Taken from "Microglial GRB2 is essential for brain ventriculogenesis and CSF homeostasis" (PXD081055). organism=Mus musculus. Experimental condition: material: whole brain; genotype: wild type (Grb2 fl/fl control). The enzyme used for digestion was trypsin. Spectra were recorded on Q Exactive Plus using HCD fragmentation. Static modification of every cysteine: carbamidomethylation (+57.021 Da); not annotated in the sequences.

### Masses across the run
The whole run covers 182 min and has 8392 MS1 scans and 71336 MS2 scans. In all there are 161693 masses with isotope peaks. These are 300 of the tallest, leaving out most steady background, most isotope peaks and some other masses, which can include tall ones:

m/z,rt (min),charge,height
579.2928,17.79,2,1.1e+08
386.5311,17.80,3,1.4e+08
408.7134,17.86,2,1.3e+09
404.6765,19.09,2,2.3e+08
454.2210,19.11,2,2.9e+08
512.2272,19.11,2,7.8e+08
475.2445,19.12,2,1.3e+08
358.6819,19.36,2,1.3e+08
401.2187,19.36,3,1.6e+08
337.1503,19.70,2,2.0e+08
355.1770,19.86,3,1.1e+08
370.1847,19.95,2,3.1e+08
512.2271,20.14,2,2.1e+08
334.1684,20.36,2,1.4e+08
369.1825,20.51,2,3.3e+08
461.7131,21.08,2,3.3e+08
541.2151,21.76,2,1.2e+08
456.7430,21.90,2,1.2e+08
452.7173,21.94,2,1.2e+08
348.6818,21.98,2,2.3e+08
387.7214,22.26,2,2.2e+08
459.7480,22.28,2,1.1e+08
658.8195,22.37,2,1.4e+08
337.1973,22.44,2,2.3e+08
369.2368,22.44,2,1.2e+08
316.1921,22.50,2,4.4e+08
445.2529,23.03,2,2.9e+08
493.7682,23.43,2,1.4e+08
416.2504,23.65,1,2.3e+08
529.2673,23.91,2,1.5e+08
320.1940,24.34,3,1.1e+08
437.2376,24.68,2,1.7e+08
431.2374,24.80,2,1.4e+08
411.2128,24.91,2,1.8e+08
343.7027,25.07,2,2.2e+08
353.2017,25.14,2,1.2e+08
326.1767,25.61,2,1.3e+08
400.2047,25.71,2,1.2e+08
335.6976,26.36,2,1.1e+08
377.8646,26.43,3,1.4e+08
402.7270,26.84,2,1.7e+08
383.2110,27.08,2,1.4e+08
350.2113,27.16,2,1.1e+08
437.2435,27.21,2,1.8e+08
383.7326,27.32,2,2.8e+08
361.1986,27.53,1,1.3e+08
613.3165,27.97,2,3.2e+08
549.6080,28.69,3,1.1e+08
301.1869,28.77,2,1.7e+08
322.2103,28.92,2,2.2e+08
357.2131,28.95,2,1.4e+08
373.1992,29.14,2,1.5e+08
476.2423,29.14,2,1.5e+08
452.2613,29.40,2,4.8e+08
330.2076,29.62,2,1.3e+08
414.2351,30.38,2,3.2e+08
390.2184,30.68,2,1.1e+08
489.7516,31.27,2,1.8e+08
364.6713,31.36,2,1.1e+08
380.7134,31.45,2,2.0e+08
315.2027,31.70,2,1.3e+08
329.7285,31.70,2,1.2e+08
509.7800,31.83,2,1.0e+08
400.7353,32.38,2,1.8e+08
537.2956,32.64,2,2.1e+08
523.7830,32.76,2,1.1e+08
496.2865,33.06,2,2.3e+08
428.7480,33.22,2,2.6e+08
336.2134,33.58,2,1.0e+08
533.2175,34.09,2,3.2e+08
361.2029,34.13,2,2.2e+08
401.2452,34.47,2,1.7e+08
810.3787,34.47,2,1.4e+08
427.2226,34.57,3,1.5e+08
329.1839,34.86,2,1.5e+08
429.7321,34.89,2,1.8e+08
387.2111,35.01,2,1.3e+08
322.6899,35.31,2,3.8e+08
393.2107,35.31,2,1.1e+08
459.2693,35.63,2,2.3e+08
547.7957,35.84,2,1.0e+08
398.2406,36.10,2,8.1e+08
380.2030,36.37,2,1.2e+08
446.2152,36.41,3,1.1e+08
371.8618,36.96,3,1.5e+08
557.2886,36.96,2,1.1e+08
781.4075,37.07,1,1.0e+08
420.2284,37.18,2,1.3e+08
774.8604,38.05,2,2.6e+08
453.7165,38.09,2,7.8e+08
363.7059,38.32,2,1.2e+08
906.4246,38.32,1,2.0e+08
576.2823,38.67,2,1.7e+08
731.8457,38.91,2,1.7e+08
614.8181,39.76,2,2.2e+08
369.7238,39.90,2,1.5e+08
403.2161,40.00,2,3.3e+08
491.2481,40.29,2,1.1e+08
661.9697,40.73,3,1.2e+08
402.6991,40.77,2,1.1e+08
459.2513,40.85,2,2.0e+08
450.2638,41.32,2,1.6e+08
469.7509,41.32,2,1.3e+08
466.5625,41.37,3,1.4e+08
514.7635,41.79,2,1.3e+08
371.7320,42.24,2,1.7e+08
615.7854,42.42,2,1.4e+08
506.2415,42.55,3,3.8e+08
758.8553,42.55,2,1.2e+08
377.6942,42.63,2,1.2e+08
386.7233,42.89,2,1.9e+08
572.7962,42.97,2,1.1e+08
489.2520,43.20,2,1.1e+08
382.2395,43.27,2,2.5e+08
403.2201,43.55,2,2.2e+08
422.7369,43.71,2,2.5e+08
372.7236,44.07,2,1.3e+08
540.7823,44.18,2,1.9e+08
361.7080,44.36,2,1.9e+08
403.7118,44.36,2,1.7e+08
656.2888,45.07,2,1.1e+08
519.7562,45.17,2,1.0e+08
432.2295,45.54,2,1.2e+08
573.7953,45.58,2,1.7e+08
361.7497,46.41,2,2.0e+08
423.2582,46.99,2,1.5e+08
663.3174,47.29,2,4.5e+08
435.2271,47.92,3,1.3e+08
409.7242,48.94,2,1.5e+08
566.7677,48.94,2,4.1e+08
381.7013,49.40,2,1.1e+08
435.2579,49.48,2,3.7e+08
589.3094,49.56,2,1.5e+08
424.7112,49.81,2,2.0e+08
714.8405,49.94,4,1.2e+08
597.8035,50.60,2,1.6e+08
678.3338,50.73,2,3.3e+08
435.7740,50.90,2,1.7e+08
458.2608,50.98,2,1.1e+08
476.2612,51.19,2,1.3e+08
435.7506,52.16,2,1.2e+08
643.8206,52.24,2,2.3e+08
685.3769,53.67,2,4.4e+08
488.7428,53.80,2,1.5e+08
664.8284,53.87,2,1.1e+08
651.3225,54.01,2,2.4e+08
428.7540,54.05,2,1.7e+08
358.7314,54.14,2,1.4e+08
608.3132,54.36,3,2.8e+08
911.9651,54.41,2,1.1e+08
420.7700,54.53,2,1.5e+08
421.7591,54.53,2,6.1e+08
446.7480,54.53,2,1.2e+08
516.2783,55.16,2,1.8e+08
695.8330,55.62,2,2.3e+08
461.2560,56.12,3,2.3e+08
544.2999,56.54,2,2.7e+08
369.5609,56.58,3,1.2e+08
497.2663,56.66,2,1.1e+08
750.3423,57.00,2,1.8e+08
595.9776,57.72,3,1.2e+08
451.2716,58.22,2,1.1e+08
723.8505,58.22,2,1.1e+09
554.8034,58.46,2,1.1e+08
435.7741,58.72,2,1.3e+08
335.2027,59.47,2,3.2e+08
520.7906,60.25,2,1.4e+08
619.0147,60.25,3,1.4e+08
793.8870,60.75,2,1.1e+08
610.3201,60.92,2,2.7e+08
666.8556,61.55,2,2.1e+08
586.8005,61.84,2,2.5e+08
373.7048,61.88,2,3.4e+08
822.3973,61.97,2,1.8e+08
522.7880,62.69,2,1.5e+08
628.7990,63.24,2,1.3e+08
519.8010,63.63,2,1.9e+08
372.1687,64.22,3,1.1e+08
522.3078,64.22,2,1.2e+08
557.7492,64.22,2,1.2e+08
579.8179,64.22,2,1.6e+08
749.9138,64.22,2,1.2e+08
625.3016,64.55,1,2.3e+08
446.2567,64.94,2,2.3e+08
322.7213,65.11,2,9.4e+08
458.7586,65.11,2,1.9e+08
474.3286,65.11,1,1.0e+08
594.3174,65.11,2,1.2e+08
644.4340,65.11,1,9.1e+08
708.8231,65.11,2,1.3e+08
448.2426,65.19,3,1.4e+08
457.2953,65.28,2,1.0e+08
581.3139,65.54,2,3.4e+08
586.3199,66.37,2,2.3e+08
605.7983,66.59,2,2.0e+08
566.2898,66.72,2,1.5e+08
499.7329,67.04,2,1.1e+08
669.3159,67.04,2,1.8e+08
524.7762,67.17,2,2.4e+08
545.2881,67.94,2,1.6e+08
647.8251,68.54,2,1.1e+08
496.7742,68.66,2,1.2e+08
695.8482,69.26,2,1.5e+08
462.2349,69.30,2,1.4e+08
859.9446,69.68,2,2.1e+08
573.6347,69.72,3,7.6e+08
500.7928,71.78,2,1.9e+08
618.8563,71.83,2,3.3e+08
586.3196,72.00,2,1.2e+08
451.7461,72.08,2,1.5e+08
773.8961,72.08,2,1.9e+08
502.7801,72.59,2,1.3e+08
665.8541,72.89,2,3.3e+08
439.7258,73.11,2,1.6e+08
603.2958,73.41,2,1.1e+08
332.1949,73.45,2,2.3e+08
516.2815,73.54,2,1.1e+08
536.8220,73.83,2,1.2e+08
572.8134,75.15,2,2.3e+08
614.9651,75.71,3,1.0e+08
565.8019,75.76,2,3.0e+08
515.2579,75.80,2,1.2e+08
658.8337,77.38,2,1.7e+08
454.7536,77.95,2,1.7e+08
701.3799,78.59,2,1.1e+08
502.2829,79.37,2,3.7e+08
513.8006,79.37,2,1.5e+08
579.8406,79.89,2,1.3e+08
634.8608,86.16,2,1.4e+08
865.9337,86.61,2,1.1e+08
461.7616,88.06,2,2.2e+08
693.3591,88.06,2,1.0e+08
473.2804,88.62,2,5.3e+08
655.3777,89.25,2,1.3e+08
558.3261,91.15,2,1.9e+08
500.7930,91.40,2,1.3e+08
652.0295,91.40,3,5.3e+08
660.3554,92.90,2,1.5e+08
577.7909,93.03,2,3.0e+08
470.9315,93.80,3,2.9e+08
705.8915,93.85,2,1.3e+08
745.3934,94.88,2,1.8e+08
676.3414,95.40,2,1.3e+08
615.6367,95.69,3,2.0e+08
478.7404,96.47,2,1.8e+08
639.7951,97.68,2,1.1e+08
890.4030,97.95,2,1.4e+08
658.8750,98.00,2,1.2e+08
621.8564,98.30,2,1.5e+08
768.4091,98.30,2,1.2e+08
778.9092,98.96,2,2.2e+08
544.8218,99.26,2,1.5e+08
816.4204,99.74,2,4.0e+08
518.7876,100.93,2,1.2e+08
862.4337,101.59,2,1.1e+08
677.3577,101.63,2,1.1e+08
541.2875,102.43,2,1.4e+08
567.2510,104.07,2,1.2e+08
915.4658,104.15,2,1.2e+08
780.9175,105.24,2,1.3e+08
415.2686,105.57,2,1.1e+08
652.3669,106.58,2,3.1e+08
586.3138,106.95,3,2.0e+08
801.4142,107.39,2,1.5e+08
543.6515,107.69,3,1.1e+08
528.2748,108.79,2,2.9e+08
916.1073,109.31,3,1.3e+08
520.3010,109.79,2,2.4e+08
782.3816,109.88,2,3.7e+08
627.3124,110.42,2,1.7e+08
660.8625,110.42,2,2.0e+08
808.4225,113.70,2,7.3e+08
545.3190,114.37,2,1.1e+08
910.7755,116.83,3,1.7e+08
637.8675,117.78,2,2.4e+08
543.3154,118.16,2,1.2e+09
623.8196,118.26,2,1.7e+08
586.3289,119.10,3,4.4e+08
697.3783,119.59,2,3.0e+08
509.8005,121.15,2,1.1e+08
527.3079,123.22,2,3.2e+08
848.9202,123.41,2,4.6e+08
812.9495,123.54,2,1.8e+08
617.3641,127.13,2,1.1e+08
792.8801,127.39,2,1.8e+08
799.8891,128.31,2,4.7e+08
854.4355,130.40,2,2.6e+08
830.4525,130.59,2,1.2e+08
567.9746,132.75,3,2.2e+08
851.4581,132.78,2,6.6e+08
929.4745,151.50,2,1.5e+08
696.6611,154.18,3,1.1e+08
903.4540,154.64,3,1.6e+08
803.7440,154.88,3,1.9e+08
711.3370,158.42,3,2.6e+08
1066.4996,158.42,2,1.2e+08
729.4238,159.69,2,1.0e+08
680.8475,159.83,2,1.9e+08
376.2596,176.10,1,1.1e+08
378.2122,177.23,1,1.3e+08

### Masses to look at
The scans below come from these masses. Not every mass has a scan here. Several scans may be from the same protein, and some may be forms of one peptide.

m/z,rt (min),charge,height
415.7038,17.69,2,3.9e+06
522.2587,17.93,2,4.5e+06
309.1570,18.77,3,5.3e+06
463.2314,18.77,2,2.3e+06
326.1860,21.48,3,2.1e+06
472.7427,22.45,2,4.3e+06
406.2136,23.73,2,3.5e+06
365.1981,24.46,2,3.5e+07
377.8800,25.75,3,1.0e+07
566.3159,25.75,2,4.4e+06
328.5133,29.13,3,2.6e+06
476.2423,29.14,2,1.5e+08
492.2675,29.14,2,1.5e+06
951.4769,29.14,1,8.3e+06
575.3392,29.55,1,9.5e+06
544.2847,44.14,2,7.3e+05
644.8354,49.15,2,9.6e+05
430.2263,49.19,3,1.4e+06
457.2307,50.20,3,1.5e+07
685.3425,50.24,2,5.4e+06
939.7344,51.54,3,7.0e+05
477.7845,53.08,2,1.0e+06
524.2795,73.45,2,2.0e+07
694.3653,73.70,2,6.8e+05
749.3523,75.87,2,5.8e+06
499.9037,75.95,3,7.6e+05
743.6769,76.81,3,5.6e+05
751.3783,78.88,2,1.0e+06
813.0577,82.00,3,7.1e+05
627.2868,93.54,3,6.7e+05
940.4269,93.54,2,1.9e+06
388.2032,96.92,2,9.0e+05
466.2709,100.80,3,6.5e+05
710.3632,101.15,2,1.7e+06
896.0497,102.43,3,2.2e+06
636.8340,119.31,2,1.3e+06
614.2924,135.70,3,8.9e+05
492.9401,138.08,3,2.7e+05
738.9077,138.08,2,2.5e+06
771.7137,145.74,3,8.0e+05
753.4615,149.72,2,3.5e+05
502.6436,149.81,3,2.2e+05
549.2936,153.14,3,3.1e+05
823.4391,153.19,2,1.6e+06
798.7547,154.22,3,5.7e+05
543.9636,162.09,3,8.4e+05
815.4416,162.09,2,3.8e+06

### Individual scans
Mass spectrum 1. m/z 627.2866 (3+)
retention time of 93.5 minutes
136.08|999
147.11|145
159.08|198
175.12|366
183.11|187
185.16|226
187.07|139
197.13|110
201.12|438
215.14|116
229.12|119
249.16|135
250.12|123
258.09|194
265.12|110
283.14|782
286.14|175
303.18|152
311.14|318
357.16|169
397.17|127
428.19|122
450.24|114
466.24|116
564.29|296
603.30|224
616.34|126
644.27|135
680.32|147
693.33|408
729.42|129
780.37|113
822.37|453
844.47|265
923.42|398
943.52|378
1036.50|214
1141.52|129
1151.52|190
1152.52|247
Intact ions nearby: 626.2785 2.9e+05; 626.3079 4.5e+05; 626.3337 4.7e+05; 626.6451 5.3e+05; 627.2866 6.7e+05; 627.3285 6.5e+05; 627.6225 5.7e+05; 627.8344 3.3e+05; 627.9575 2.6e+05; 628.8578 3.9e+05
What it could be:
  TGEPCVAELTEENFQR | very strong
Source protein: ELKS/Rab6-interacting/CAST family member 1 (Erc1, Q99MI1)
What each peak is:
* 159.08 = b2
* 175.12 = y1
* 303.18 = y2
* 357.16 = internal PCV
* 428.19 = internal PCVA
* 450.24 = y3
* 564.29 = y4
* 644.27 = b6
* 693.33 = y5
* 822.37 = y6
* 923.42 = y7
* 1036.50 = y8

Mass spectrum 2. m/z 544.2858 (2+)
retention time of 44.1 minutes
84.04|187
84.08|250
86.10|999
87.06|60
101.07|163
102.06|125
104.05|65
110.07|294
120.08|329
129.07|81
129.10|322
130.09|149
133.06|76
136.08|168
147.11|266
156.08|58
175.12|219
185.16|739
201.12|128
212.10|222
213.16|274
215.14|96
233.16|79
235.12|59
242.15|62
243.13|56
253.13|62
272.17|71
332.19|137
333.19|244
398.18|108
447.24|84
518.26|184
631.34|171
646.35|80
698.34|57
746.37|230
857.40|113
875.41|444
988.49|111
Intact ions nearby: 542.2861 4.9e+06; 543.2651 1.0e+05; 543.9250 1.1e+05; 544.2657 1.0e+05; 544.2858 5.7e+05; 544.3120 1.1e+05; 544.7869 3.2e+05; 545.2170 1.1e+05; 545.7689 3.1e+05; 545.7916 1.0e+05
What it could be:
  VLEDLGEGQK | very strong
Source protein: Plastin-3 (Pls3, Q99K51)
What each peak is:
* 84.04 = imm(E-H2O)
* 84.08 = imm(K-NH3)
* 86.10 = imm(L/I)
* 101.07 = imm(Q)
* 102.06 = imm(E)
* 129.10 = y1-H2O
* 130.09 = y1-NH3
* 147.11 = y1
* 185.16 = a2
* 213.16 = b2
* 215.14 = internal LE-CO
* 243.13 = internal LE
* 332.19 = y3
* 518.26 = y5
* 631.34 = y6
* 746.37 = y7
* 857.40 = y8-H2O
* 875.41 = y8
* 988.49 = y9

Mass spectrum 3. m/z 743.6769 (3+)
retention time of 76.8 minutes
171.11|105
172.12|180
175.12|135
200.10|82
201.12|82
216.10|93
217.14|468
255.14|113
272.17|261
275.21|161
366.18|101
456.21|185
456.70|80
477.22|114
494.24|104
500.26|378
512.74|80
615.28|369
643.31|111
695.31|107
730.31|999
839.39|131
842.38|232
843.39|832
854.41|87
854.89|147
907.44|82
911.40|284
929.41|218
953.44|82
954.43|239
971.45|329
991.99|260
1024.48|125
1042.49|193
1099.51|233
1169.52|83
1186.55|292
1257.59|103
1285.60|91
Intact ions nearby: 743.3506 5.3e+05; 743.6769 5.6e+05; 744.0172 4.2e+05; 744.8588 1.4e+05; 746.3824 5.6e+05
What it could be:
  RPSEAKSTDGEEGWKGDSHR | very weak
  AAWGEADSRAN(+0.98)GYPHAPGGSTR | very weak
What each peak is for the leading candidate:
* 175.12 = y1

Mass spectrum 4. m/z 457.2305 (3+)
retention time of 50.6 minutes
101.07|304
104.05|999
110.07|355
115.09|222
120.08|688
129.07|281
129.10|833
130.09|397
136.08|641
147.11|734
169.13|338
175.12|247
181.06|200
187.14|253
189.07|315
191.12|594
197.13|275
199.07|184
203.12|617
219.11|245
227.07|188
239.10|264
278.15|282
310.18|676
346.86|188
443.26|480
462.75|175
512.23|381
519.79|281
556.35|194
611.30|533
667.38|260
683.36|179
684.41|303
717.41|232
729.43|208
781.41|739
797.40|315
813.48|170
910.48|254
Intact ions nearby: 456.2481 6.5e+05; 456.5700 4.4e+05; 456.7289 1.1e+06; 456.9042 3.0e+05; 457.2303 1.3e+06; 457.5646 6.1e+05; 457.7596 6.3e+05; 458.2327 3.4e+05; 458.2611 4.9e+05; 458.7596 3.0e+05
What it could be:
  EDSPQSHVLVMK | strong
Source protein: Sodium/potassium-transporting ATPase subunit alpha-2 (Atp1a2, Q6PIE5)
What each peak is:
* 101.07 = imm(Q)
* 104.05 = imm(M)
* 110.07 = imm(H)
* 129.10 = y1-H2O
* 130.09 = y1-NH3
* 147.11 = y1
* 227.07 = b2-H2O
* 278.15 = y2
* 346.86 = y9^3+
* 462.75 = y8-NH3^2+
* 519.79 = y9^2+
* 813.48 = y7

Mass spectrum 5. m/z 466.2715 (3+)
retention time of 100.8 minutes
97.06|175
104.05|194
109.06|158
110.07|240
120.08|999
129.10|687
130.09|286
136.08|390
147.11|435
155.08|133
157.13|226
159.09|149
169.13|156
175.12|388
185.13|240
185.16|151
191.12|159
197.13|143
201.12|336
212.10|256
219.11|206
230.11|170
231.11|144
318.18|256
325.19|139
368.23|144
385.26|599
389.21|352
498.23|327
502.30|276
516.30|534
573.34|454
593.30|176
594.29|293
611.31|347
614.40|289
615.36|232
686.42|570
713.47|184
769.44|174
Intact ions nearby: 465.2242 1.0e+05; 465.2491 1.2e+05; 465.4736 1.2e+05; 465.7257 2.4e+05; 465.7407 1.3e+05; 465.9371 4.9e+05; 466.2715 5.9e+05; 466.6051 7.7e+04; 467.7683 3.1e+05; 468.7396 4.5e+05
What it could be:
  LATQLTGPVMPIR | very strong
Source protein: Large ribosomal subunit protein eL13 (Rpl13, P47963)
What each peak is:
* 104.05 = imm(M)
* 157.13 = a2
* 175.12 = y1
* 185.13 = b2
* 368.23 = y3-NH3
* 385.26 = y3
* 516.30 = y4
* 615.36 = y5
* 769.44 = y7
Likely co-fragmented peptide: QASPNIVIALAGNK [z=3] - y1 147.11, y3 318.18, y4 389.21, b5 498.23, y5 502.30, y6 573.34, b6 611.31, y7 686.42

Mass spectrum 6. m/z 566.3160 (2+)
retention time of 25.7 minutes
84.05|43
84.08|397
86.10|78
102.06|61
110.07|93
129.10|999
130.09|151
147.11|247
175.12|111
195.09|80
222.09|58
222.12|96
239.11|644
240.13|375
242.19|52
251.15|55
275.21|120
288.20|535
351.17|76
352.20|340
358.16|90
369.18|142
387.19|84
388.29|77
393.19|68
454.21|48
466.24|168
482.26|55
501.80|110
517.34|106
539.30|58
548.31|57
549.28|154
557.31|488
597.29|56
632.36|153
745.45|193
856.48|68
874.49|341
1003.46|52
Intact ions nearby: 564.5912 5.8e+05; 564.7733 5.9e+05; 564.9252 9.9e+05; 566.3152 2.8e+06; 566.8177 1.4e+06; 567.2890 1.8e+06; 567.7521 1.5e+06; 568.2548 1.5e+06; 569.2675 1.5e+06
What it could be:
  EKELDELKK | very strong
Source protein: Sodium/potassium-transporting ATPase subunit alpha-2 (Atp1a2, Q6PIE5)
What each peak is:
* 84.05 = imm(E-H2O)
* 84.08 = imm(K-NH3)
* 86.10 = imm(L/I)
* 102.06 = a1
* 129.10 = y1-H2O
* 130.09 = y1-NH3
* 147.11 = y1
* 240.13 = b2-H2O
* 242.19 = internal LK
* 275.21 = y2
* 358.16 = internal ELD
* 369.18 = b3-H2O
* 387.19 = b3
* 388.29 = y3
* 482.26 = b4-H2O
* 501.80 = y8^2+
* 517.34 = y4
* 557.31 = parent-H2O^2+
* 597.29 = b5-H2O
* 632.36 = y5
* 745.45 = y6
* 856.48 = y7-H2O
* 874.49 = y7

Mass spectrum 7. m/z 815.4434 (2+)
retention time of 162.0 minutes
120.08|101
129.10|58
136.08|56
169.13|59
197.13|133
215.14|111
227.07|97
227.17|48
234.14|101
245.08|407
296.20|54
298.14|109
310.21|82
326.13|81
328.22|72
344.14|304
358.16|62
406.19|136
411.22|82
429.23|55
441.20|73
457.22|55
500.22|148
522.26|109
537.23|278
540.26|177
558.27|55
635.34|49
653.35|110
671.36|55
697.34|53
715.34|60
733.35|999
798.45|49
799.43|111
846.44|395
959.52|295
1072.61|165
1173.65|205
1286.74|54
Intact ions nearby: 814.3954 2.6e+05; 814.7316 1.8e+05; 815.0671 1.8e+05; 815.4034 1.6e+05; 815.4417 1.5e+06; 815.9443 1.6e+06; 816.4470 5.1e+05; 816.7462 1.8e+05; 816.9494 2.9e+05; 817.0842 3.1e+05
What it could be:
  EDVLTLLLPVMGDSK | very strong
Source protein: 26S proteasome non-ATPase regulatory subunit 2 (Psmd2, Q8VDM4)
What each peak is:
* 129.10 = y1-H2O
* 169.13 = internal PV-CO
* 197.13 = internal PV
* 215.14 = internal LT
* 227.07 = b2-H2O
* 227.17 = internal LL
* 234.14 = y2
* 245.08 = b2
* 310.21 = internal LPV
* 326.13 = b3-H2O
* 328.22 = internal LTL
* 344.14 = b3
* 406.19 = y4
* 429.23 = a4
* 457.22 = b4
* 500.22 = internal PVMGD
* 537.23 = y5
* 540.26 = b5-H2O
* 558.27 = b5
* 653.35 = b6-H2O
* 671.36 = b6
* 715.34 = y7-H2O
* 733.35 = y7
* 846.44 = y8
* 959.52 = y9
* 1072.61 = y10
* 1173.65 = y11
* 1286.74 = y12

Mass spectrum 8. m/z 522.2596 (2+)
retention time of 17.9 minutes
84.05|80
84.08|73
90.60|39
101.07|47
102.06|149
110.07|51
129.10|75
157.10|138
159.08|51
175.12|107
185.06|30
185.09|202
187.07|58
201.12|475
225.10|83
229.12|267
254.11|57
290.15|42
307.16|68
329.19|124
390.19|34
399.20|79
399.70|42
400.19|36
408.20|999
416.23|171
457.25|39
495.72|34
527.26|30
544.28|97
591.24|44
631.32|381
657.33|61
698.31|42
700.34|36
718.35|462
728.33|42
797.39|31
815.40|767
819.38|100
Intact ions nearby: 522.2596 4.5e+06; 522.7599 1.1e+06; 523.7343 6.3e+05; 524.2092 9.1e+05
What it could be:
  VEPSSQSPGR | very strong
Source protein: ELKS/Rab6-interacting/CAST family member 1 (Erc1, Q99MI1)
What each peak is:
* 84.05 = imm(E-H2O)
* 101.07 = imm(Q)
* 102.06 = imm(E)
* 157.10 = internal PS-CO
* 175.12 = y1
* 185.09 = internal PS
* 201.12 = a2
* 229.12 = b2
* 307.16 = y6-H2O^2+
* 329.19 = y3
* 399.20 = y4-NH3
* 399.70 = y8-NH3^2+
* 400.19 = internal PSSQ
* 408.20 = y8^2+
* 416.23 = y4
* 527.26 = y5-NH3
* 544.28 = y5
* 631.32 = y6
* 700.34 = y7-H2O
* 718.35 = y7
* 797.39 = y8-H2O
* 815.40 = y8

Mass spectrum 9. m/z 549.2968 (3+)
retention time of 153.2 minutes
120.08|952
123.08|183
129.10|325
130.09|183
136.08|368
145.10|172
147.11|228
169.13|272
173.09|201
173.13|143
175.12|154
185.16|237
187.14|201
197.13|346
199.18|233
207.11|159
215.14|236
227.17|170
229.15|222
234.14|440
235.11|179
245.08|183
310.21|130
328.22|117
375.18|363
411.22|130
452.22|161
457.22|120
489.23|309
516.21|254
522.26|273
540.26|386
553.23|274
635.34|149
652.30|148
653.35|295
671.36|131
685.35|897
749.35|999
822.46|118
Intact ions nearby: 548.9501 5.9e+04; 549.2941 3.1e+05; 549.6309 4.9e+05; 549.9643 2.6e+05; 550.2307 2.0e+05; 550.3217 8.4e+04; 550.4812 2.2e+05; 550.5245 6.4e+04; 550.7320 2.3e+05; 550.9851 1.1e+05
Relative to scan 7, the neutral mass is about 16.00 Da heavier. Shared peaks include scan 7's b2, b4, b6 and y2. Shifted by that mass: scan 7's y5 to 553.23, y7 to 749.35.
What it could be:
  EDVLTLLLPVM(+15.99)GDSK | very strong
Source protein: 26S proteasome non-ATPase regulatory subunit 2 (Psmd2, Q8VDM4)
What each peak is:
* 129.10 = y1-H2O
* 130.09 = y1-NH3
* 147.11 = y1
* 234.14 = y2
* 245.08 = b2
* 310.21 = internal LPV
* 328.22 = internal LTL
* 375.18 = y7^2+
* 457.22 = b4
* 489.23 = y5-CH4SO
* 516.21 = internal PVM(+15.99)GD
* 540.26 = b5-H2O
* 553.23 = y5
* 652.30 = y6
* 653.35 = b6-H2O
* 671.36 = b6
* 685.35 = y7-CH4SO
* 749.35 = y7

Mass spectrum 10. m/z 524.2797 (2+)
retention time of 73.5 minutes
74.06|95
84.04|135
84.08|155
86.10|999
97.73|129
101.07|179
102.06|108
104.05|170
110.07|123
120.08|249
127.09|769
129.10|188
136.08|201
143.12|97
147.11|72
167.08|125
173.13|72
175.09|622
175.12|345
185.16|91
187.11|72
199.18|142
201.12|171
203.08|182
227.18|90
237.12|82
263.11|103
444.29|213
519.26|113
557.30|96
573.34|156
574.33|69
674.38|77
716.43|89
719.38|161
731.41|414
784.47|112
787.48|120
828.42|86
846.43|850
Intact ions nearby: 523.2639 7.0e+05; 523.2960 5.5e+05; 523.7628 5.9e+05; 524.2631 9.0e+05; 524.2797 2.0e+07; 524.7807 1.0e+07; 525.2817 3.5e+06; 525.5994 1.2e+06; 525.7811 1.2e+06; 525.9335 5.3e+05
What it could be:
  EMASEVLLR | strong
Source protein: DNA fragmentation factor subunit alpha (Dffa, O54786)
What each peak is:
* 84.04 = imm(E-H2O)
* 86.10 = imm(L/I)
* 102.06 = a1
* 104.05 = imm(M)
* 175.12 = y1
* 716.43 = y6
* 787.48 = y7

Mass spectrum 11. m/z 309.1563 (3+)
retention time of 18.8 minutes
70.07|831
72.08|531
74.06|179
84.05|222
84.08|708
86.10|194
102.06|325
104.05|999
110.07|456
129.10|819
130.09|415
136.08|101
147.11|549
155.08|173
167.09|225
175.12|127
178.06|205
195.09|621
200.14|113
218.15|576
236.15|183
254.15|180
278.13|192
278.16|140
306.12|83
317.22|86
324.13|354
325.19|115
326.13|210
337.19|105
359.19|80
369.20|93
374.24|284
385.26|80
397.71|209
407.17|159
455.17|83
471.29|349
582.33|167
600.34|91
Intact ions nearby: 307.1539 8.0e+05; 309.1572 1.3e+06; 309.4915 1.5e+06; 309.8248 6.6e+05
What it could be:
  MGHEPGVAK | very strong
Source protein: Claudin-11 (Cldn11, Q60771)
What each peak is:
* 70.07 = imm(P)
* 72.08 = imm(V)
* 74.06 = y1^2+
* 84.05 = imm(E-H2O)
* 84.08 = imm(K-NH3)
* 102.06 = imm(E)
* 104.05 = imm(M)
* 110.07 = imm(H)
* 129.10 = y1-H2O
* 130.09 = y1-NH3
* 147.11 = y1
* 155.08 = internal PG
* 167.09 = internal GH-CO
* 195.09 = internal GH
* 200.14 = y2-H2O
* 218.15 = y2
* 236.15 = y5^2+
* 254.15 = internal PGV
* 306.12 = internal GHE-H2O
* 317.22 = y3
* 324.13 = internal GHE
* 325.19 = internal PGVA
* 326.13 = b3
* 369.20 = y7^2+
* 374.24 = y4
* 397.71 = y8^2+
* 455.17 = b4
* 471.29 = y5
* 582.33 = y6-H2O
* 600.34 = y6

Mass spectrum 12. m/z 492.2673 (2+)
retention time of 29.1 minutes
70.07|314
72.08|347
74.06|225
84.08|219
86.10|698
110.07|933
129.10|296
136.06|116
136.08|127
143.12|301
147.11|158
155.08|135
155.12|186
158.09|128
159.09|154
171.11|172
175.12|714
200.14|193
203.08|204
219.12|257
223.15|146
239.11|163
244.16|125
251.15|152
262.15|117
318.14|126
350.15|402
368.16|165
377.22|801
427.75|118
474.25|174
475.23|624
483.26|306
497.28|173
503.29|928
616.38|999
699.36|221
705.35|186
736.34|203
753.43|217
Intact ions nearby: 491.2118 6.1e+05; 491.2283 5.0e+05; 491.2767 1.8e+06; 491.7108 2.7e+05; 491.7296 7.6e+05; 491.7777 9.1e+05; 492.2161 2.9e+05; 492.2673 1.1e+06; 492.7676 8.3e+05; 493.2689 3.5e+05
What it could be:
  ETHLTNLR | very strong
Source protein: ELKS/Rab6-interacting/CAST family member 1 (Erc1, Q99MI1)
What each peak is:
* 74.06 = imm(T)
* 86.10 = imm(L/I)
* 110.07 = imm(H)
* 158.09 = y1-NH3
* 175.12 = y1
* 223.15 = internal HL-CO
* 239.11 = internal TH
* 251.15 = internal HL
* 350.15 = b3-H2O
* 368.16 = b3
* 377.22 = y6^2+
* 427.75 = y7^2+
* 483.26 = parent-H2O^2+
* 503.29 = y4
* 616.38 = y5
* 753.43 = y6

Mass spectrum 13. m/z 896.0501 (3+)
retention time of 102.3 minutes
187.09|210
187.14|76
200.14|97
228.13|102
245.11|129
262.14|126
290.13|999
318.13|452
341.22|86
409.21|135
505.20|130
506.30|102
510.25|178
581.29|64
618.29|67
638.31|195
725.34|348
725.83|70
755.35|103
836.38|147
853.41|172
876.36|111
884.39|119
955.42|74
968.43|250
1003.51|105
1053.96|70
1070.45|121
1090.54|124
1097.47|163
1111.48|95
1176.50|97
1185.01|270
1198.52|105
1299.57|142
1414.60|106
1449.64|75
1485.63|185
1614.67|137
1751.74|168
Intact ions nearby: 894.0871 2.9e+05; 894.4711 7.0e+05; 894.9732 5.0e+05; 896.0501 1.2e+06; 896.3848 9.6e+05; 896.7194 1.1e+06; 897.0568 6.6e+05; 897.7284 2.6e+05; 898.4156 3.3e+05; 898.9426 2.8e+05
What it could be:
  MWFDNQIHEADTTEDQSGATFDK | very strong
Source protein: Sodium/potassium-transporting ATPase subunit alpha-2 (Atp1a2, Q6PIE5)
What each peak is:
* 245.11 = y2-NH3
* 262.14 = y2
* 290.13 = a2
* 318.13 = b2
* 409.21 = y3
* 505.20 = internal FDNQ
* 510.25 = y4
* 581.29 = y5
* 638.31 = y6
* 725.34 = y7
* 836.38 = y8-NH3
* 853.41 = y8
* 876.36 = y16^2+
* 968.43 = y9
* 1053.96 = y19^2+
* 1097.47 = y10
* 1111.48 = y20^2+
* 1176.50 = y21-NH3^2+
* 1185.01 = y21^2+
* 1198.52 = y11
* 1299.57 = y12
* 1414.60 = y13
* 1485.63 = y14
* 1614.67 = y15
* 1751.74 = y16

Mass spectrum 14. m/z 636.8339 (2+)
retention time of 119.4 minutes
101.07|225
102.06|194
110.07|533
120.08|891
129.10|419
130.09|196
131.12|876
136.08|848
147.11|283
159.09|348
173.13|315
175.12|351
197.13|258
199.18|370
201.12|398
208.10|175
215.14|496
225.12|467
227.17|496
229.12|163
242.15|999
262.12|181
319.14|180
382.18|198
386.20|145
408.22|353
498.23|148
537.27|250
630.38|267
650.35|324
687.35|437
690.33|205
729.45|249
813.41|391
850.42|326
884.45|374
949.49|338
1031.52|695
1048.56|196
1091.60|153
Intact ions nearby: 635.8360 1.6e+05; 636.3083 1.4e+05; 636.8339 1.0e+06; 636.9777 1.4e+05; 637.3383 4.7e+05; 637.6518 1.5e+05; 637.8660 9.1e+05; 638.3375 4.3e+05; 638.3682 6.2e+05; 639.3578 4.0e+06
What it could be:
  LQFAYLENFK | very strong
Source protein: Contactin-3 (Cntn3, Q07409) (or a close relative)
What each peak is:
* 101.07 = imm(Q)
* 102.06 = imm(E)
* 120.08 = imm(F)
* 129.10 = y1-H2O
* 130.09 = y1-NH3
* 136.08 = imm(Y)
* 147.11 = y1
* 225.12 = b2-NH3
* 242.15 = b2
* 262.12 = internal NF
* 382.18 = internal FAY
* 408.22 = y3
* 537.27 = y4
* 650.35 = y5
* 813.41 = y6
* 884.45 = y7
* 1031.52 = y8

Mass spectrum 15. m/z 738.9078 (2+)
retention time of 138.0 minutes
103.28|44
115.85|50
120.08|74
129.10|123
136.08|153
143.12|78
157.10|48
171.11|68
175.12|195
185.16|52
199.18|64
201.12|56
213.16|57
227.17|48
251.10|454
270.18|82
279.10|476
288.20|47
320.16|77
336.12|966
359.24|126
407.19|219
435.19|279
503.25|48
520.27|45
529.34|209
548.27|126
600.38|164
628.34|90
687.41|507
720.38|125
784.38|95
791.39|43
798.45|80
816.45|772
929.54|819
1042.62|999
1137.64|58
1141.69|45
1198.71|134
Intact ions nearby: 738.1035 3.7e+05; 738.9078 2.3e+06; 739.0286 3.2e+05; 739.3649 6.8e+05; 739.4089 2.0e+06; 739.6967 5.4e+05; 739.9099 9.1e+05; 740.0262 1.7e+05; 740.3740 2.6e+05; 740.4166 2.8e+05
What it could be:
  DYGVLLESAGIALR | very strong
Source protein: Thioredoxin-dependent peroxide reductase, mitochondrial (Prdx3, P20108)
What each peak is:
* 129.10 = internal GV-CO
* 136.08 = imm(Y)
* 143.12 = internal GI-CO
* 157.10 = internal GV
* 171.11 = internal GI
* 175.12 = y1
* 185.16 = internal VL-CO
* 199.18 = internal LL-CO
* 213.16 = internal VL
* 227.17 = internal LL
* 251.10 = a2
* 270.18 = internal GVL
* 279.10 = b2
* 288.20 = y2
* 320.16 = internal YGV
* 336.12 = b3
* 359.24 = y3
* 407.19 = a4
* 435.19 = b4
* 520.27 = a5
* 529.34 = y5
* 548.27 = b5
* 600.38 = y6
* 687.41 = y7
* 798.45 = y8-H2O
* 816.45 = y8
* 929.54 = y9
* 1042.62 = y10
* 1141.69 = y11
* 1198.71 = y12

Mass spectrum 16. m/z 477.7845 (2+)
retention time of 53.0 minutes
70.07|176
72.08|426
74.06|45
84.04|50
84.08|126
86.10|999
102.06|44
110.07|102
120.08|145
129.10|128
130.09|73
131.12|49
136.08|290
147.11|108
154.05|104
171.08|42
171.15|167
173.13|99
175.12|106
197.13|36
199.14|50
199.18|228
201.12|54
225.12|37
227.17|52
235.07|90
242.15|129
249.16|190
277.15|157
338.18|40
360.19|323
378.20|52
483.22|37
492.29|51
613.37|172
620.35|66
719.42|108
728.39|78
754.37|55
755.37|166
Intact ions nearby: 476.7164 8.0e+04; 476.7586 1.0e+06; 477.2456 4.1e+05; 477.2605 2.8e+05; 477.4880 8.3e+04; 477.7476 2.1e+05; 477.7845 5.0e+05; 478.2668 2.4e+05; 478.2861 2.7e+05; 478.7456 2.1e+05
What it could be:
  IIDPNGVVK | weak
Source protein: Thioredoxin-dependent peroxide reductase, mitochondrial (Prdx3, P20108), if the peptide is right
What each peak is:
* 70.07 = imm(P)
* 72.08 = imm(V)
* 84.08 = imm(K-NH3)
* 86.10 = imm(L/I)
* 129.10 = y1-H2O
* 130.09 = y1-NH3
* 147.11 = y1
* 171.15 = internal VV-CO
* 199.14 = internal VV
* 199.18 = a2
* 227.17 = b2
* 613.37 = y6
* 728.39 = y7

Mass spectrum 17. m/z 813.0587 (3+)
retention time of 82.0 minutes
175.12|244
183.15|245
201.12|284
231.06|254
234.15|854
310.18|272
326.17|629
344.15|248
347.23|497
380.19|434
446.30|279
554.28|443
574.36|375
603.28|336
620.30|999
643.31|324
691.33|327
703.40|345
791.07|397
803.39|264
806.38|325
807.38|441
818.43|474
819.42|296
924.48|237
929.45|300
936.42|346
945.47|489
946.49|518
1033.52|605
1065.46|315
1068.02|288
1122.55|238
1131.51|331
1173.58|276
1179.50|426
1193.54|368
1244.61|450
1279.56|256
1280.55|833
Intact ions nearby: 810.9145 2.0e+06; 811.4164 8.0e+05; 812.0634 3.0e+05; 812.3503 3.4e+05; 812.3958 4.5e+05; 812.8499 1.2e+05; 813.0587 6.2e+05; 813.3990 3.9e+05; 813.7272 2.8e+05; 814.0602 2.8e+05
What it could be:
  KYEAQPLDLDACSQDEGAVISK | very strong
Source protein: Transforming acidic coiled-coil-containing protein 1 (Tacc1, Q6Y685)
What each peak is:
* 201.12 = internal IS
* 234.15 = y2
* 326.17 = internal PLD
* 344.15 = internal DLD
* 347.23 = y3
* 446.30 = y4
* 554.28 = internal PLDLD
* 574.36 = y6
* 603.28 = b5-NH3
* 620.30 = b5
* 703.40 = y7
* 807.38 = parent-NH3^3+
* 818.43 = y8
* 929.45 = y9-NH3
* 945.47 = b8
* 946.49 = y9
* 1033.52 = y10
* 1173.58 = b10
* 1193.54 = y11
* 1244.61 = b11

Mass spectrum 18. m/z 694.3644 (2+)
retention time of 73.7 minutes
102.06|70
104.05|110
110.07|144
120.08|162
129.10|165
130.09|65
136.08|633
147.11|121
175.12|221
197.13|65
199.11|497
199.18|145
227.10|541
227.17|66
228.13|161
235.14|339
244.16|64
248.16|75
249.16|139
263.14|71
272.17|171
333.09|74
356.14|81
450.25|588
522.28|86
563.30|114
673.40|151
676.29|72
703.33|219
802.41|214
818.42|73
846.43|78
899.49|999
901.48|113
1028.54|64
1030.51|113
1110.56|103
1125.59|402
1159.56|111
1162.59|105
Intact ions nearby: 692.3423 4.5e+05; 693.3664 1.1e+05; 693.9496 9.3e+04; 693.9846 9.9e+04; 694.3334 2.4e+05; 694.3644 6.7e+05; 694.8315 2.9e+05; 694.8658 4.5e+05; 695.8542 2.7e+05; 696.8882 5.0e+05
What it could be:
  YVPEPENSALLR | strong
Source protein: 26S proteasome non-ATPase regulatory subunit 2 (Psmd2, Q8VDM4)
What each peak is:
* 102.06 = imm(E)
* 136.08 = imm(Y)
* 175.12 = y1
* 197.13 = internal VP
* 199.11 = internal PE-CO
* 199.18 = internal LL-CO
* 227.10 = internal PE
* 227.17 = internal LL
* 235.14 = a2
* 263.14 = b2
* 450.25 = y8^2+
* 563.30 = y10^2+
* 673.40 = y6
* 899.49 = y8
* 1028.54 = y9
* 1125.59 = y10

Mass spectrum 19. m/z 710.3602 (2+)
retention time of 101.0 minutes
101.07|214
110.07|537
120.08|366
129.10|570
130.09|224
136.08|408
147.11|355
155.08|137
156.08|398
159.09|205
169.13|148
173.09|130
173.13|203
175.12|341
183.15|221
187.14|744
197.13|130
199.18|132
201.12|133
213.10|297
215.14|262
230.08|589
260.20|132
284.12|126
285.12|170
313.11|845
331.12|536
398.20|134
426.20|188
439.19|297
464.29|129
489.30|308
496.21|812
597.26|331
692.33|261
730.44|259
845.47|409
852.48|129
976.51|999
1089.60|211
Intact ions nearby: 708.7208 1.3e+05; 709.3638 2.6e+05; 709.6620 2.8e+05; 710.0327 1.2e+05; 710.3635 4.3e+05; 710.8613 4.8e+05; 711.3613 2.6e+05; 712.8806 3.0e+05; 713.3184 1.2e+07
What it could be:
  DNTIMDLQTQLK | very strong
Source protein: ELKS/Rab6-interacting/CAST family member 1 (Erc1, Q99MI1)
What each peak is:
* 101.07 = imm(Q)
* 129.10 = y1-H2O
* 130.09 = y1-NH3
* 147.11 = y1
* 230.08 = b2
* 260.20 = y2
* 313.11 = b3-H2O
* 331.12 = b3
* 426.20 = b4-H2O
* 489.30 = y4
* 730.44 = y6
* 845.47 = y7
* 976.51 = y8
* 1089.60 = y9

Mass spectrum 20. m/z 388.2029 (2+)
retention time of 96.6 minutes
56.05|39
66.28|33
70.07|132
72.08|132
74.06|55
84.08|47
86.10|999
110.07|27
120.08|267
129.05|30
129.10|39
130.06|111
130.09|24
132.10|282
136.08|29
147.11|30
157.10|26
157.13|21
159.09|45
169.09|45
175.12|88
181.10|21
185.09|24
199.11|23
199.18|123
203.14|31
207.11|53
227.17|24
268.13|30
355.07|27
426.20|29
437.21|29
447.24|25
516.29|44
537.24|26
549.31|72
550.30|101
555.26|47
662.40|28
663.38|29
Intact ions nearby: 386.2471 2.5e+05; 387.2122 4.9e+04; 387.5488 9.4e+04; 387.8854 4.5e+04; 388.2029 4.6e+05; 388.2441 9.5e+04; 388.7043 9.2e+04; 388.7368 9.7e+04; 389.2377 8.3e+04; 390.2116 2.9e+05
What it could be:
  SPTWTAL | moderate
Source protein: Sodium/potassium-transporting ATPase subunit alpha-2 (Atp1a2, Q6PIE5), if the peptide is right
What each peak is:
* 70.07 = imm(P)
* 74.06 = imm(T)
* 86.10 = imm(L/I)
* 132.10 = y1
* 157.10 = a2
* 159.09 = imm(W)
* 181.10 = internal PT-H2O
* 185.09 = b2
* 199.11 = internal PT
* 203.14 = y2
* 268.13 = b3-H2O
* 555.26 = b5-H2O

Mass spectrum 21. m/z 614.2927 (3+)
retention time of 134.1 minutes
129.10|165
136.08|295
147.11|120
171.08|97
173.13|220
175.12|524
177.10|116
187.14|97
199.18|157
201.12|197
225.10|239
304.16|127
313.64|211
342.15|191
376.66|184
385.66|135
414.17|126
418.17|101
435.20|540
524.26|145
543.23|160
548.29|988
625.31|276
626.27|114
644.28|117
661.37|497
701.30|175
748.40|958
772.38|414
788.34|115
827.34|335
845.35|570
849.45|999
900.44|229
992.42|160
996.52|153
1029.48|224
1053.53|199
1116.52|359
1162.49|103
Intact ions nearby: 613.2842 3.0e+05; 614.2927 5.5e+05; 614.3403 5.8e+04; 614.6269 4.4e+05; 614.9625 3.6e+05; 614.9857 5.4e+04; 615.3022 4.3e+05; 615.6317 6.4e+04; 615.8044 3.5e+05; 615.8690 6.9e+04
What it could be: no peptide assigned

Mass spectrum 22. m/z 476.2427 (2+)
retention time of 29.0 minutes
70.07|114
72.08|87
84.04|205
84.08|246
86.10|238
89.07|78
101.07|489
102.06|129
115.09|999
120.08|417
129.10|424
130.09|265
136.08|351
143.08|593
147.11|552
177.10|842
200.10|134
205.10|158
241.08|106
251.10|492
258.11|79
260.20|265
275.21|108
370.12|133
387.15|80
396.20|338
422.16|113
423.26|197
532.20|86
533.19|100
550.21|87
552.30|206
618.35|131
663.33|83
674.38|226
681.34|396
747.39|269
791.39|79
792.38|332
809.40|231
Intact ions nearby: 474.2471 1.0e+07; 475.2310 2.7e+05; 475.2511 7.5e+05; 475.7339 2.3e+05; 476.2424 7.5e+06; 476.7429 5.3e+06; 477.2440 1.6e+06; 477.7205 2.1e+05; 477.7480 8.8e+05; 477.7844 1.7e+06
What it could be:
  AAQEEYIK | very strong
Source protein: Fructose-bisphosphate aldolase A (Aldoa, P05064)
What each peak is:
* 84.04 = imm(E-H2O)
* 84.08 = imm(K-NH3)
* 86.10 = imm(L/I)
* 101.07 = imm(Q)
* 102.06 = imm(E)
* 115.09 = a2
* 129.10 = y1-H2O
* 130.09 = y1-NH3
* 136.08 = imm(Y)
* 143.08 = b2
* 147.11 = y1
* 200.10 = internal AQ
* 258.11 = internal QE
* 260.20 = y2
* 387.15 = internal QEE
* 396.20 = y6-H2O^2+
* 422.16 = internal EEY
* 423.26 = y3
* 550.21 = internal QEEY
* 552.30 = y4
* 663.33 = y5-H2O
* 681.34 = y5
* 791.39 = y6-H2O
* 792.38 = y6-NH3
* 809.40 = y6

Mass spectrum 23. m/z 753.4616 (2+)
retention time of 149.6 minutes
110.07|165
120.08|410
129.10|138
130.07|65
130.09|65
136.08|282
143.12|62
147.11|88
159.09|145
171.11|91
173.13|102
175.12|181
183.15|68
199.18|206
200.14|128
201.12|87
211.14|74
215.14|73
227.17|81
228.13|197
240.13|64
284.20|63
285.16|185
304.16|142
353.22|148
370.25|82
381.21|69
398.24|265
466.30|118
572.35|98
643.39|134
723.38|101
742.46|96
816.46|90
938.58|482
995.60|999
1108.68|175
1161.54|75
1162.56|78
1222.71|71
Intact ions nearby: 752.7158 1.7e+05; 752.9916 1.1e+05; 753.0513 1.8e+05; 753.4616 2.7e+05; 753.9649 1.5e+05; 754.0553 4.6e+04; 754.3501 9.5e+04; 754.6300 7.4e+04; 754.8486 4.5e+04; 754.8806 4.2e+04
What it could be:
  IGLNIGPVVAGVIGAR | very strong
Source protein: Adenylate cyclase type 5 (Adcy5, P84309)
What each peak is:
* 143.12 = a2
* 171.11 = b2
* 175.12 = y1
* 200.14 = internal LN-CO
* 228.13 = internal LN
* 284.20 = b3
* 285.16 = internal GLN
* 353.22 = internal GPVV
* 370.25 = a4
* 381.21 = b4-NH3
* 398.24 = b4
* 572.35 = y6
* 643.39 = y7
* 742.46 = y8
* 938.58 = y10
* 995.60 = y11
* 1108.68 = y12
* 1222.71 = y13

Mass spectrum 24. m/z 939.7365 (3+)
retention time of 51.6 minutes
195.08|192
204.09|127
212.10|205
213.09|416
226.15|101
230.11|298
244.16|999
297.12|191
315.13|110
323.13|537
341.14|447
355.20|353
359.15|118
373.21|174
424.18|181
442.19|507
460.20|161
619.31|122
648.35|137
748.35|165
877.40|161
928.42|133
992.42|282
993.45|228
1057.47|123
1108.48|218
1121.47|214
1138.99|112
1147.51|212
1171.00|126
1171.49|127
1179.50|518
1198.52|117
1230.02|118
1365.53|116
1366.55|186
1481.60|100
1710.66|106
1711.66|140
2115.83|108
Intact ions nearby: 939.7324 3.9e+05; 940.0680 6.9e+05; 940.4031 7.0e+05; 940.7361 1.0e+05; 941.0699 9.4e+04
What it could be:
  ETQTPLATHQSEEDEEDEEM(+15.99)VEPK | strong
Source protein: Cytoplasmic dynein 1 intermediate chain 1 (Dync1i1, O88485)
What each peak is:
* 212.10 = internal TQ-H2O
* 213.09 = b2-H2O
* 226.15 = y2-H2O
* 230.11 = internal TQ
* 244.16 = y2
* 341.14 = b3-H2O
* 355.20 = y3-H2O
* 359.15 = b3
* 373.21 = y3
* 442.19 = b4-H2O
* 460.20 = b4
* 619.31 = y5
* 648.35 = internal PLATHQ
* 748.35 = y6
* 877.40 = y7
* 928.42 = y8-CH4SO
* 992.42 = y8
* 1057.47 = y9-CH4SO
* 1121.47 = y9
* 1171.00 = y20-NH3^2+
* 1179.50 = y20^2+
* 1230.02 = y21^2+
* 1365.53 = y11
* 1710.66 = y14
* 1711.66 = y14 isotope

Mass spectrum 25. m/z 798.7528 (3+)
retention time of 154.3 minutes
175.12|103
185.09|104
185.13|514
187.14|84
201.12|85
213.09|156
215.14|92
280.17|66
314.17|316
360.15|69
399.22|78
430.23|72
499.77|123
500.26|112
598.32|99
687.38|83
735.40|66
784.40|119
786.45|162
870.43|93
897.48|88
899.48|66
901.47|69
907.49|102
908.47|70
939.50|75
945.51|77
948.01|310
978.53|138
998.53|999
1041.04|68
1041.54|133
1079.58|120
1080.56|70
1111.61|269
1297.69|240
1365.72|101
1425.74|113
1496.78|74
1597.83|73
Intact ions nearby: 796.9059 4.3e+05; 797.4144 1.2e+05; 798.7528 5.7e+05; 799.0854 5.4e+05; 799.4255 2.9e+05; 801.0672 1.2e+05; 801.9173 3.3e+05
What it could be:
  ALEWPSLTAQWLPDVTRPEGK | very strong
Source protein: Histone-binding protein RBBP4 (Rbbp4, Q60972)
What each peak is:
* 185.09 = internal PS
* 185.13 = b2
* 187.14 = internal LT-CO
* 201.12 = internal SL
* 213.09 = internal PD
* 215.14 = internal LT
* 314.17 = b3
* 399.22 = internal PSLT
* 430.23 = y4
* 499.77 = y9^2+
* 598.32 = internal PSLTAQ
* 687.38 = y6
* 786.45 = y7
* 899.48 = y16^2+
* 901.47 = y8
* 939.50 = y17-NH3^2+
* 948.01 = y17^2+
* 998.53 = y9
* 1041.04 = y18^2+
* 1041.54 = y18^2+ isotope
* 1111.61 = y10
* 1297.69 = y11
* 1425.74 = y12
* 1496.78 = y13
* 1597.83 = y14

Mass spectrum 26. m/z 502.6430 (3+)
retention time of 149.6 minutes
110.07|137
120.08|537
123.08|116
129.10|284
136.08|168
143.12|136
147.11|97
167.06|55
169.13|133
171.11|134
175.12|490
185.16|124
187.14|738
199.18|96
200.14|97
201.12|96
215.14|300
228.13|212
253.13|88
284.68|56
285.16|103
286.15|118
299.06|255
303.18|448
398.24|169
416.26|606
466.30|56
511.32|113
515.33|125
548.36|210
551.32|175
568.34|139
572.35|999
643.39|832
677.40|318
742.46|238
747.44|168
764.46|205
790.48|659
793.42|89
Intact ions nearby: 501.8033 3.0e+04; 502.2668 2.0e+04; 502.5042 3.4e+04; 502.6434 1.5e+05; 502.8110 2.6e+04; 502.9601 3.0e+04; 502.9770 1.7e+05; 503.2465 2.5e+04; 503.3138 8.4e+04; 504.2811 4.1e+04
The same neutral mass as scan 23, at another charge and at about the same time. The peaks in common include scan 23's b2, b4, y1, y6, y7 and y8.
What it could be:
  IGLNIGPVVAGVIGAR | very strong
Source protein: Adenylate cyclase type 5 (Adcy5, P84309)
What each peak is:
* 143.12 = a2
* 171.11 = b2
* 175.12 = y1
* 200.14 = internal LN-CO
* 228.13 = internal LN
* 285.16 = internal GLN
* 286.15 = y3-NH3
* 303.18 = y3
* 398.24 = b4
* 416.26 = y4
* 511.32 = b5
* 515.33 = y5
* 551.32 = b6-NH3
* 568.34 = b6
* 572.35 = y6
* 643.39 = y7
* 742.46 = y8
* 747.44 = b8-NH3
* 764.46 = b8

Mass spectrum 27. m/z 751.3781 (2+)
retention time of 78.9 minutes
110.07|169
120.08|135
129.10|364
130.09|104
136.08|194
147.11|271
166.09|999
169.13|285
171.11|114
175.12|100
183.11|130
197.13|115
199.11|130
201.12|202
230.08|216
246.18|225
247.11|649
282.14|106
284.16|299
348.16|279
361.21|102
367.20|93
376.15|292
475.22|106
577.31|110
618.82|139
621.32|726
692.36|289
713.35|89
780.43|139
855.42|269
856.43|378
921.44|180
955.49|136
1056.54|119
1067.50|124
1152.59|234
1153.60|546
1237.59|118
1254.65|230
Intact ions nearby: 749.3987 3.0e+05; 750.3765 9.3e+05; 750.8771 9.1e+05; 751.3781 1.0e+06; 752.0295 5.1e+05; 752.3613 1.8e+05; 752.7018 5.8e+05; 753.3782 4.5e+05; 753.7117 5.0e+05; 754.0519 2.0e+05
What it could be:
  VSSGVYEPVVIESH | weak
Source protein: Early estrogen-induced gene 1 protein (Eeig1, Q78T81), if the peptide is right
What each peak is:
* 110.07 = imm(H)
* 136.08 = imm(Y)
* 577.31 = y10-H2O^2+
* 780.43 = y7
* 1153.60 = y10-H2O

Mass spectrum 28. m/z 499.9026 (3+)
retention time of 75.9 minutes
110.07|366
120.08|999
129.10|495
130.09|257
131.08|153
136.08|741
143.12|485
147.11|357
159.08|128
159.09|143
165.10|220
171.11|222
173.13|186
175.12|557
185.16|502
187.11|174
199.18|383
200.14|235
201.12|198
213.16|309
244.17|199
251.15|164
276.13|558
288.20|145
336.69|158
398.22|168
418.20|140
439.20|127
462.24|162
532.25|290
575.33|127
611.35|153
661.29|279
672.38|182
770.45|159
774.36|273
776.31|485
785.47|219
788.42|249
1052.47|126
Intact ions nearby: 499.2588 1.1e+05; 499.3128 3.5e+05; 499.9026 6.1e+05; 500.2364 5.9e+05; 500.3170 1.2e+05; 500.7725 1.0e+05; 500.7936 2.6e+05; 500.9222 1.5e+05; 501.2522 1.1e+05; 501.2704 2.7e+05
What it could be:
  AVFQYIDENQDR | very strong
Source protein: Cytosolic non-specific dipeptidase (Cndp2, Q9D1A2)
What each peak is:
* 120.08 = imm(F)
* 136.08 = imm(Y)
* 143.12 = a2
* 171.11 = b2
* 175.12 = y1
* 418.20 = y3
* 439.20 = internal FQY
* 532.25 = y4
* 661.29 = y5
* 776.31 = y6
* 1052.47 = y8

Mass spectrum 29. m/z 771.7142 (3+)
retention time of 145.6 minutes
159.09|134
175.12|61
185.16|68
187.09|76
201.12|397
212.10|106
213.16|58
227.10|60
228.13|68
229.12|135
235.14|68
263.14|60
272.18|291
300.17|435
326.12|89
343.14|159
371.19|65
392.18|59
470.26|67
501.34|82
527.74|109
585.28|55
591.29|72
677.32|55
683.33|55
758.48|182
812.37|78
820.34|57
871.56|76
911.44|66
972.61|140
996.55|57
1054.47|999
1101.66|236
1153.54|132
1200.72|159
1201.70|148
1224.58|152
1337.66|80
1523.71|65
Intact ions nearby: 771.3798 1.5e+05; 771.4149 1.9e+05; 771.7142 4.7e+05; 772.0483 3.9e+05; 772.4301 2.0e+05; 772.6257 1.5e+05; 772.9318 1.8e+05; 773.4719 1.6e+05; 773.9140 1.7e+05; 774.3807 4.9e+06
What it could be:
  IWIYDVGELAVPHNDEWTR | strong
Source protein: Cytoplasmic dynein 1 intermediate chain 1 (Dync1i1, O88485)
What each peak is:
* 159.09 = imm(W)
* 175.12 = y1
* 272.18 = a2
* 300.17 = b2
* 392.18 = internal IYD
* 527.74 = y8^2+
* 591.29 = y4
* 1054.47 = y8
* 1153.54 = y9
* 1224.58 = y10
* 1337.66 = y11
* 1523.71 = y13
Likely co-fragmented peptide: NPMVETLGTVLQLK [z=2] - b2 212.10, b3 343.14, y4 501.34, y7 758.48, y8 871.56, y9 972.61, y10 1101.66, y11 1200.72

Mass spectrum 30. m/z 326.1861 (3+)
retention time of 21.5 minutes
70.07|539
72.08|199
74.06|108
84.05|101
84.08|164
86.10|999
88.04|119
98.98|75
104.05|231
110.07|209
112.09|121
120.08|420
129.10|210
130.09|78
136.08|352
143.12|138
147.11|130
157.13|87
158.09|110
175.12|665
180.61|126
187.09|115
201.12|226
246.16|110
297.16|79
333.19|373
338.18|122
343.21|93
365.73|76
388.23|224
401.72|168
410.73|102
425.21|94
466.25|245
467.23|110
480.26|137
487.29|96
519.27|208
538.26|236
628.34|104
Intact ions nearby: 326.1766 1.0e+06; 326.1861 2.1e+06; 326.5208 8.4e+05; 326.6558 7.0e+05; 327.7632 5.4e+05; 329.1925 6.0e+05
What it could be:
  RPVTPGGHR | weak
Source protein: LisH domain-containing protein ARMC9 (Armc9, Q9D2I5), if the peptide is right
What each peak is:
* 70.07 = imm(P)
* 72.08 = imm(V)
* 74.06 = imm(T)
* 110.07 = imm(H)
* 112.09 = imm(R-NH3)
* 158.09 = y1-NH3
* 175.12 = y1
* 333.19 = b7^2+
* 401.72 = b8^2+
* 410.73 = y8^2+

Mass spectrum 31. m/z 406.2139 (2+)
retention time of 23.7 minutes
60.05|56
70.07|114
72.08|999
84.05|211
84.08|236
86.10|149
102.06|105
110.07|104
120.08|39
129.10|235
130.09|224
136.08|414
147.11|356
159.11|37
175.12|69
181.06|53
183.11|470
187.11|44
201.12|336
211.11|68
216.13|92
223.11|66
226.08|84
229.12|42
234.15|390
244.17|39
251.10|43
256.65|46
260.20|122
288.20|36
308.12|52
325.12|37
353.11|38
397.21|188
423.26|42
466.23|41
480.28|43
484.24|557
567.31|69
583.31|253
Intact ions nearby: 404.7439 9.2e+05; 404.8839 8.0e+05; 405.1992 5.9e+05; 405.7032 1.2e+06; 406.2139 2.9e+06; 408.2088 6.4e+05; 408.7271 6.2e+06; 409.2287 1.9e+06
What it could be:
  EVVSYSK | very strong
Source protein: Cytoplasmic dynein 1 intermediate chain 1 (Dync1i1, O88485) (or a close relative)
What each peak is:
* 60.05 = imm(S)
* 72.08 = imm(V)
* 84.05 = imm(E-H2O)
* 84.08 = imm(K-NH3)
* 102.06 = a1
* 129.10 = y1-H2O
* 130.09 = y1-NH3
* 136.08 = imm(Y)
* 147.11 = y1
* 159.11 = internal VS-CO
* 187.11 = internal VS
* 201.12 = a2
* 211.11 = b2-H2O
* 216.13 = y2-H2O
* 223.11 = internal SY-CO
* 229.12 = b2
* 234.15 = y2
* 251.10 = internal SY
* 397.21 = y3
* 466.23 = y4-H2O
* 484.24 = y4
* 583.31 = y5

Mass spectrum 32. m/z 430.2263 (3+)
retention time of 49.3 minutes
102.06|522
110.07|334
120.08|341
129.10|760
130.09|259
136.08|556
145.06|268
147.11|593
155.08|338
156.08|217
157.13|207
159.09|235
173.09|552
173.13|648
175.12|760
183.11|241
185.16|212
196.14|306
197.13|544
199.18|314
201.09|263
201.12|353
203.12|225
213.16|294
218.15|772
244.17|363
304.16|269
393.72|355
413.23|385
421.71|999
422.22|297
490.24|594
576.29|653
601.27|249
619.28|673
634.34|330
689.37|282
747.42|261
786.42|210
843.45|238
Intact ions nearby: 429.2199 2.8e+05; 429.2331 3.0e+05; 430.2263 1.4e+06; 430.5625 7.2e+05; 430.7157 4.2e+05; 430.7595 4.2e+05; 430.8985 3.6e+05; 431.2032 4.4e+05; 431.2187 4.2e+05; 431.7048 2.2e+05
What it could be:
  SGSITGPLYTHR | very strong
Source protein: Neurofilament medium polypeptide (Nefm, P08553)
What each peak is:
* 110.07 = imm(H)
* 136.08 = imm(Y)
* 145.06 = b2
* 175.12 = y1
* 393.72 = y6^2+
* 413.23 = y3
* 576.29 = y4
* 689.37 = y5
* 786.42 = y6
* 843.45 = y7

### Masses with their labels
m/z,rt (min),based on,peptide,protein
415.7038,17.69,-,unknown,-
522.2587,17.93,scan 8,VEPSSQSPGR,Erc1
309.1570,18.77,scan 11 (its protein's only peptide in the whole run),MGHEPGVAK,Cldn11 (rests on one peptide)
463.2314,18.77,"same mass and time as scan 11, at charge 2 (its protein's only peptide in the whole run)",MGHEPGVAK,Cldn11 (rests on one peptide)
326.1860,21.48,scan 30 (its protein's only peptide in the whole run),RPVTPGGHR (uncertain),"Armc9, if the peptide is right (rests on one peptide)"
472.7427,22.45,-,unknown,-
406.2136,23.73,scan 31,EVVSYSK,Dync1i1 (or a close relative)
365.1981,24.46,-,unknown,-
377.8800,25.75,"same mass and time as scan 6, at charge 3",EKELDELKK,Atp1a2
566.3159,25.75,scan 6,EKELDELKK,Atp1a2
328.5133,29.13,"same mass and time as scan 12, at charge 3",ETHLTNLR,Erc1
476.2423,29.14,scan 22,AAQEEYIK,Aldoa
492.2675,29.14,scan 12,ETHLTNLR,Erc1
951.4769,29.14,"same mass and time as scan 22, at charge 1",AAQEEYIK,Aldoa
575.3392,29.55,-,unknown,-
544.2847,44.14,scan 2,VLEDLGEGQK,Pls3
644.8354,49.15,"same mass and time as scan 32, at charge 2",SGSITGPLYTHR,Nefm
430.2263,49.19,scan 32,SGSITGPLYTHR,Nefm
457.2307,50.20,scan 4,EDSPQSHVLVMK,Atp1a2
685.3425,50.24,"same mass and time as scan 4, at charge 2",EDSPQSHVLVMK,Atp1a2
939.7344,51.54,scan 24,ETQTPLATHQSEEDEEDEEM(+15.99)VEPK,Dync1i1
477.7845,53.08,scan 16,IIDPNGVVK (uncertain),"Prdx3, if the peptide is right"
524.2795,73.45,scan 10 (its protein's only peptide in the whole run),EMASEVLLR,Dffa (rests on one peptide)
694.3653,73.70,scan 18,YVPEPENSALLR,Psmd2
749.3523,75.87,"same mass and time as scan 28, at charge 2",AVFQYIDENQDR,Cndp2
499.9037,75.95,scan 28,AVFQYIDENQDR,Cndp2
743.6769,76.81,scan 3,RPSEAKSTDGEEGWKGDSHR (only a guess),-
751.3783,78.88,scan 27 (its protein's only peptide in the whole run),VSSGVYEPVVIESH (uncertain),"Eeig1, if the peptide is right (rests on one peptide)"
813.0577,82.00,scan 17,KYEAQPLDLDACSQDEGAVISK,Tacc1
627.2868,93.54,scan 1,TGEPCVAELTEENFQR,Erc1
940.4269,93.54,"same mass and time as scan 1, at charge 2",TGEPCVAELTEENFQR,Erc1
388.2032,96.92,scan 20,SPTWTAL (uncertain),"Atp1a2, if the peptide is right"
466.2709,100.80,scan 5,LATQLTGPVMPIR,Rpl13
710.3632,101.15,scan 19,DNTIMDLQTQLK,Erc1
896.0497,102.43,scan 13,MWFDNQIHEADTTEDQSGATFDK,Atp1a2
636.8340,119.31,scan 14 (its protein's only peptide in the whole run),LQFAYLENFK,Cntn3 (or a close relative) (rests on one peptide)
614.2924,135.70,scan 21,unknown,-
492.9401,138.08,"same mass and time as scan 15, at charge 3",DYGVLLESAGIALR,Prdx3
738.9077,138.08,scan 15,DYGVLLESAGIALR,Prdx3
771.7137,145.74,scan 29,IWIYDVGELAVPHNDEWTR,Dync1i1
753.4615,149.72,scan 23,IGLNIGPVVAGVIGAR,Adcy5
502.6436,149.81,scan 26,IGLNIGPVVAGVIGAR,Adcy5
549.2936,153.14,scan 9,EDVLTLLLPVM(+15.99)GDSK,Psmd2
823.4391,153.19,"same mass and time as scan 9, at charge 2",EDVLTLLLPVM(+15.99)GDSK,Psmd2
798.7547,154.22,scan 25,ALEWPSLTAQWLPDVTRPEGK,Rbbp4
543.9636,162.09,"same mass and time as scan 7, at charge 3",EDVLTLLLPVMGDSK,Psmd2
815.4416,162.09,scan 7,EDVLTLLLPVMGDSK,Psmd2

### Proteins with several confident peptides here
- Scans 1, 8, 12 and 19: 4 peptides of ELKS/Rab6-interacting/CAST family member 1 (Erc1, Q99MI1). These scans cover residues 11-20, 148-159, 254-269 and 910-917 of its 1120 residues.
- Scans 4, 6 and 13: 3 peptides of Sodium/potassium-transporting ATPase subunit alpha-2 (Atp1a2, Q6PIE5). These scans cover residues 27-35, 389-411 and 494-505 of its 1020 residues. Scan 20 may belong here too.
- Scans 7, 9 and 18: 2 peptides of 26S proteasome non-ATPase regulatory subunit 2 (Psmd2, Q8VDM4). These scans cover residues 239-250 and 495-509 of its 908 residues.
- Scans 24, 29 and 31: 3 peptides of Cytoplasmic dynein 1 intermediate chain 1 (Dync1i1, O88485). These scans cover residues 145-175 and 585-603 of its 628 residues. 1 of the peptides could also come from a close relative.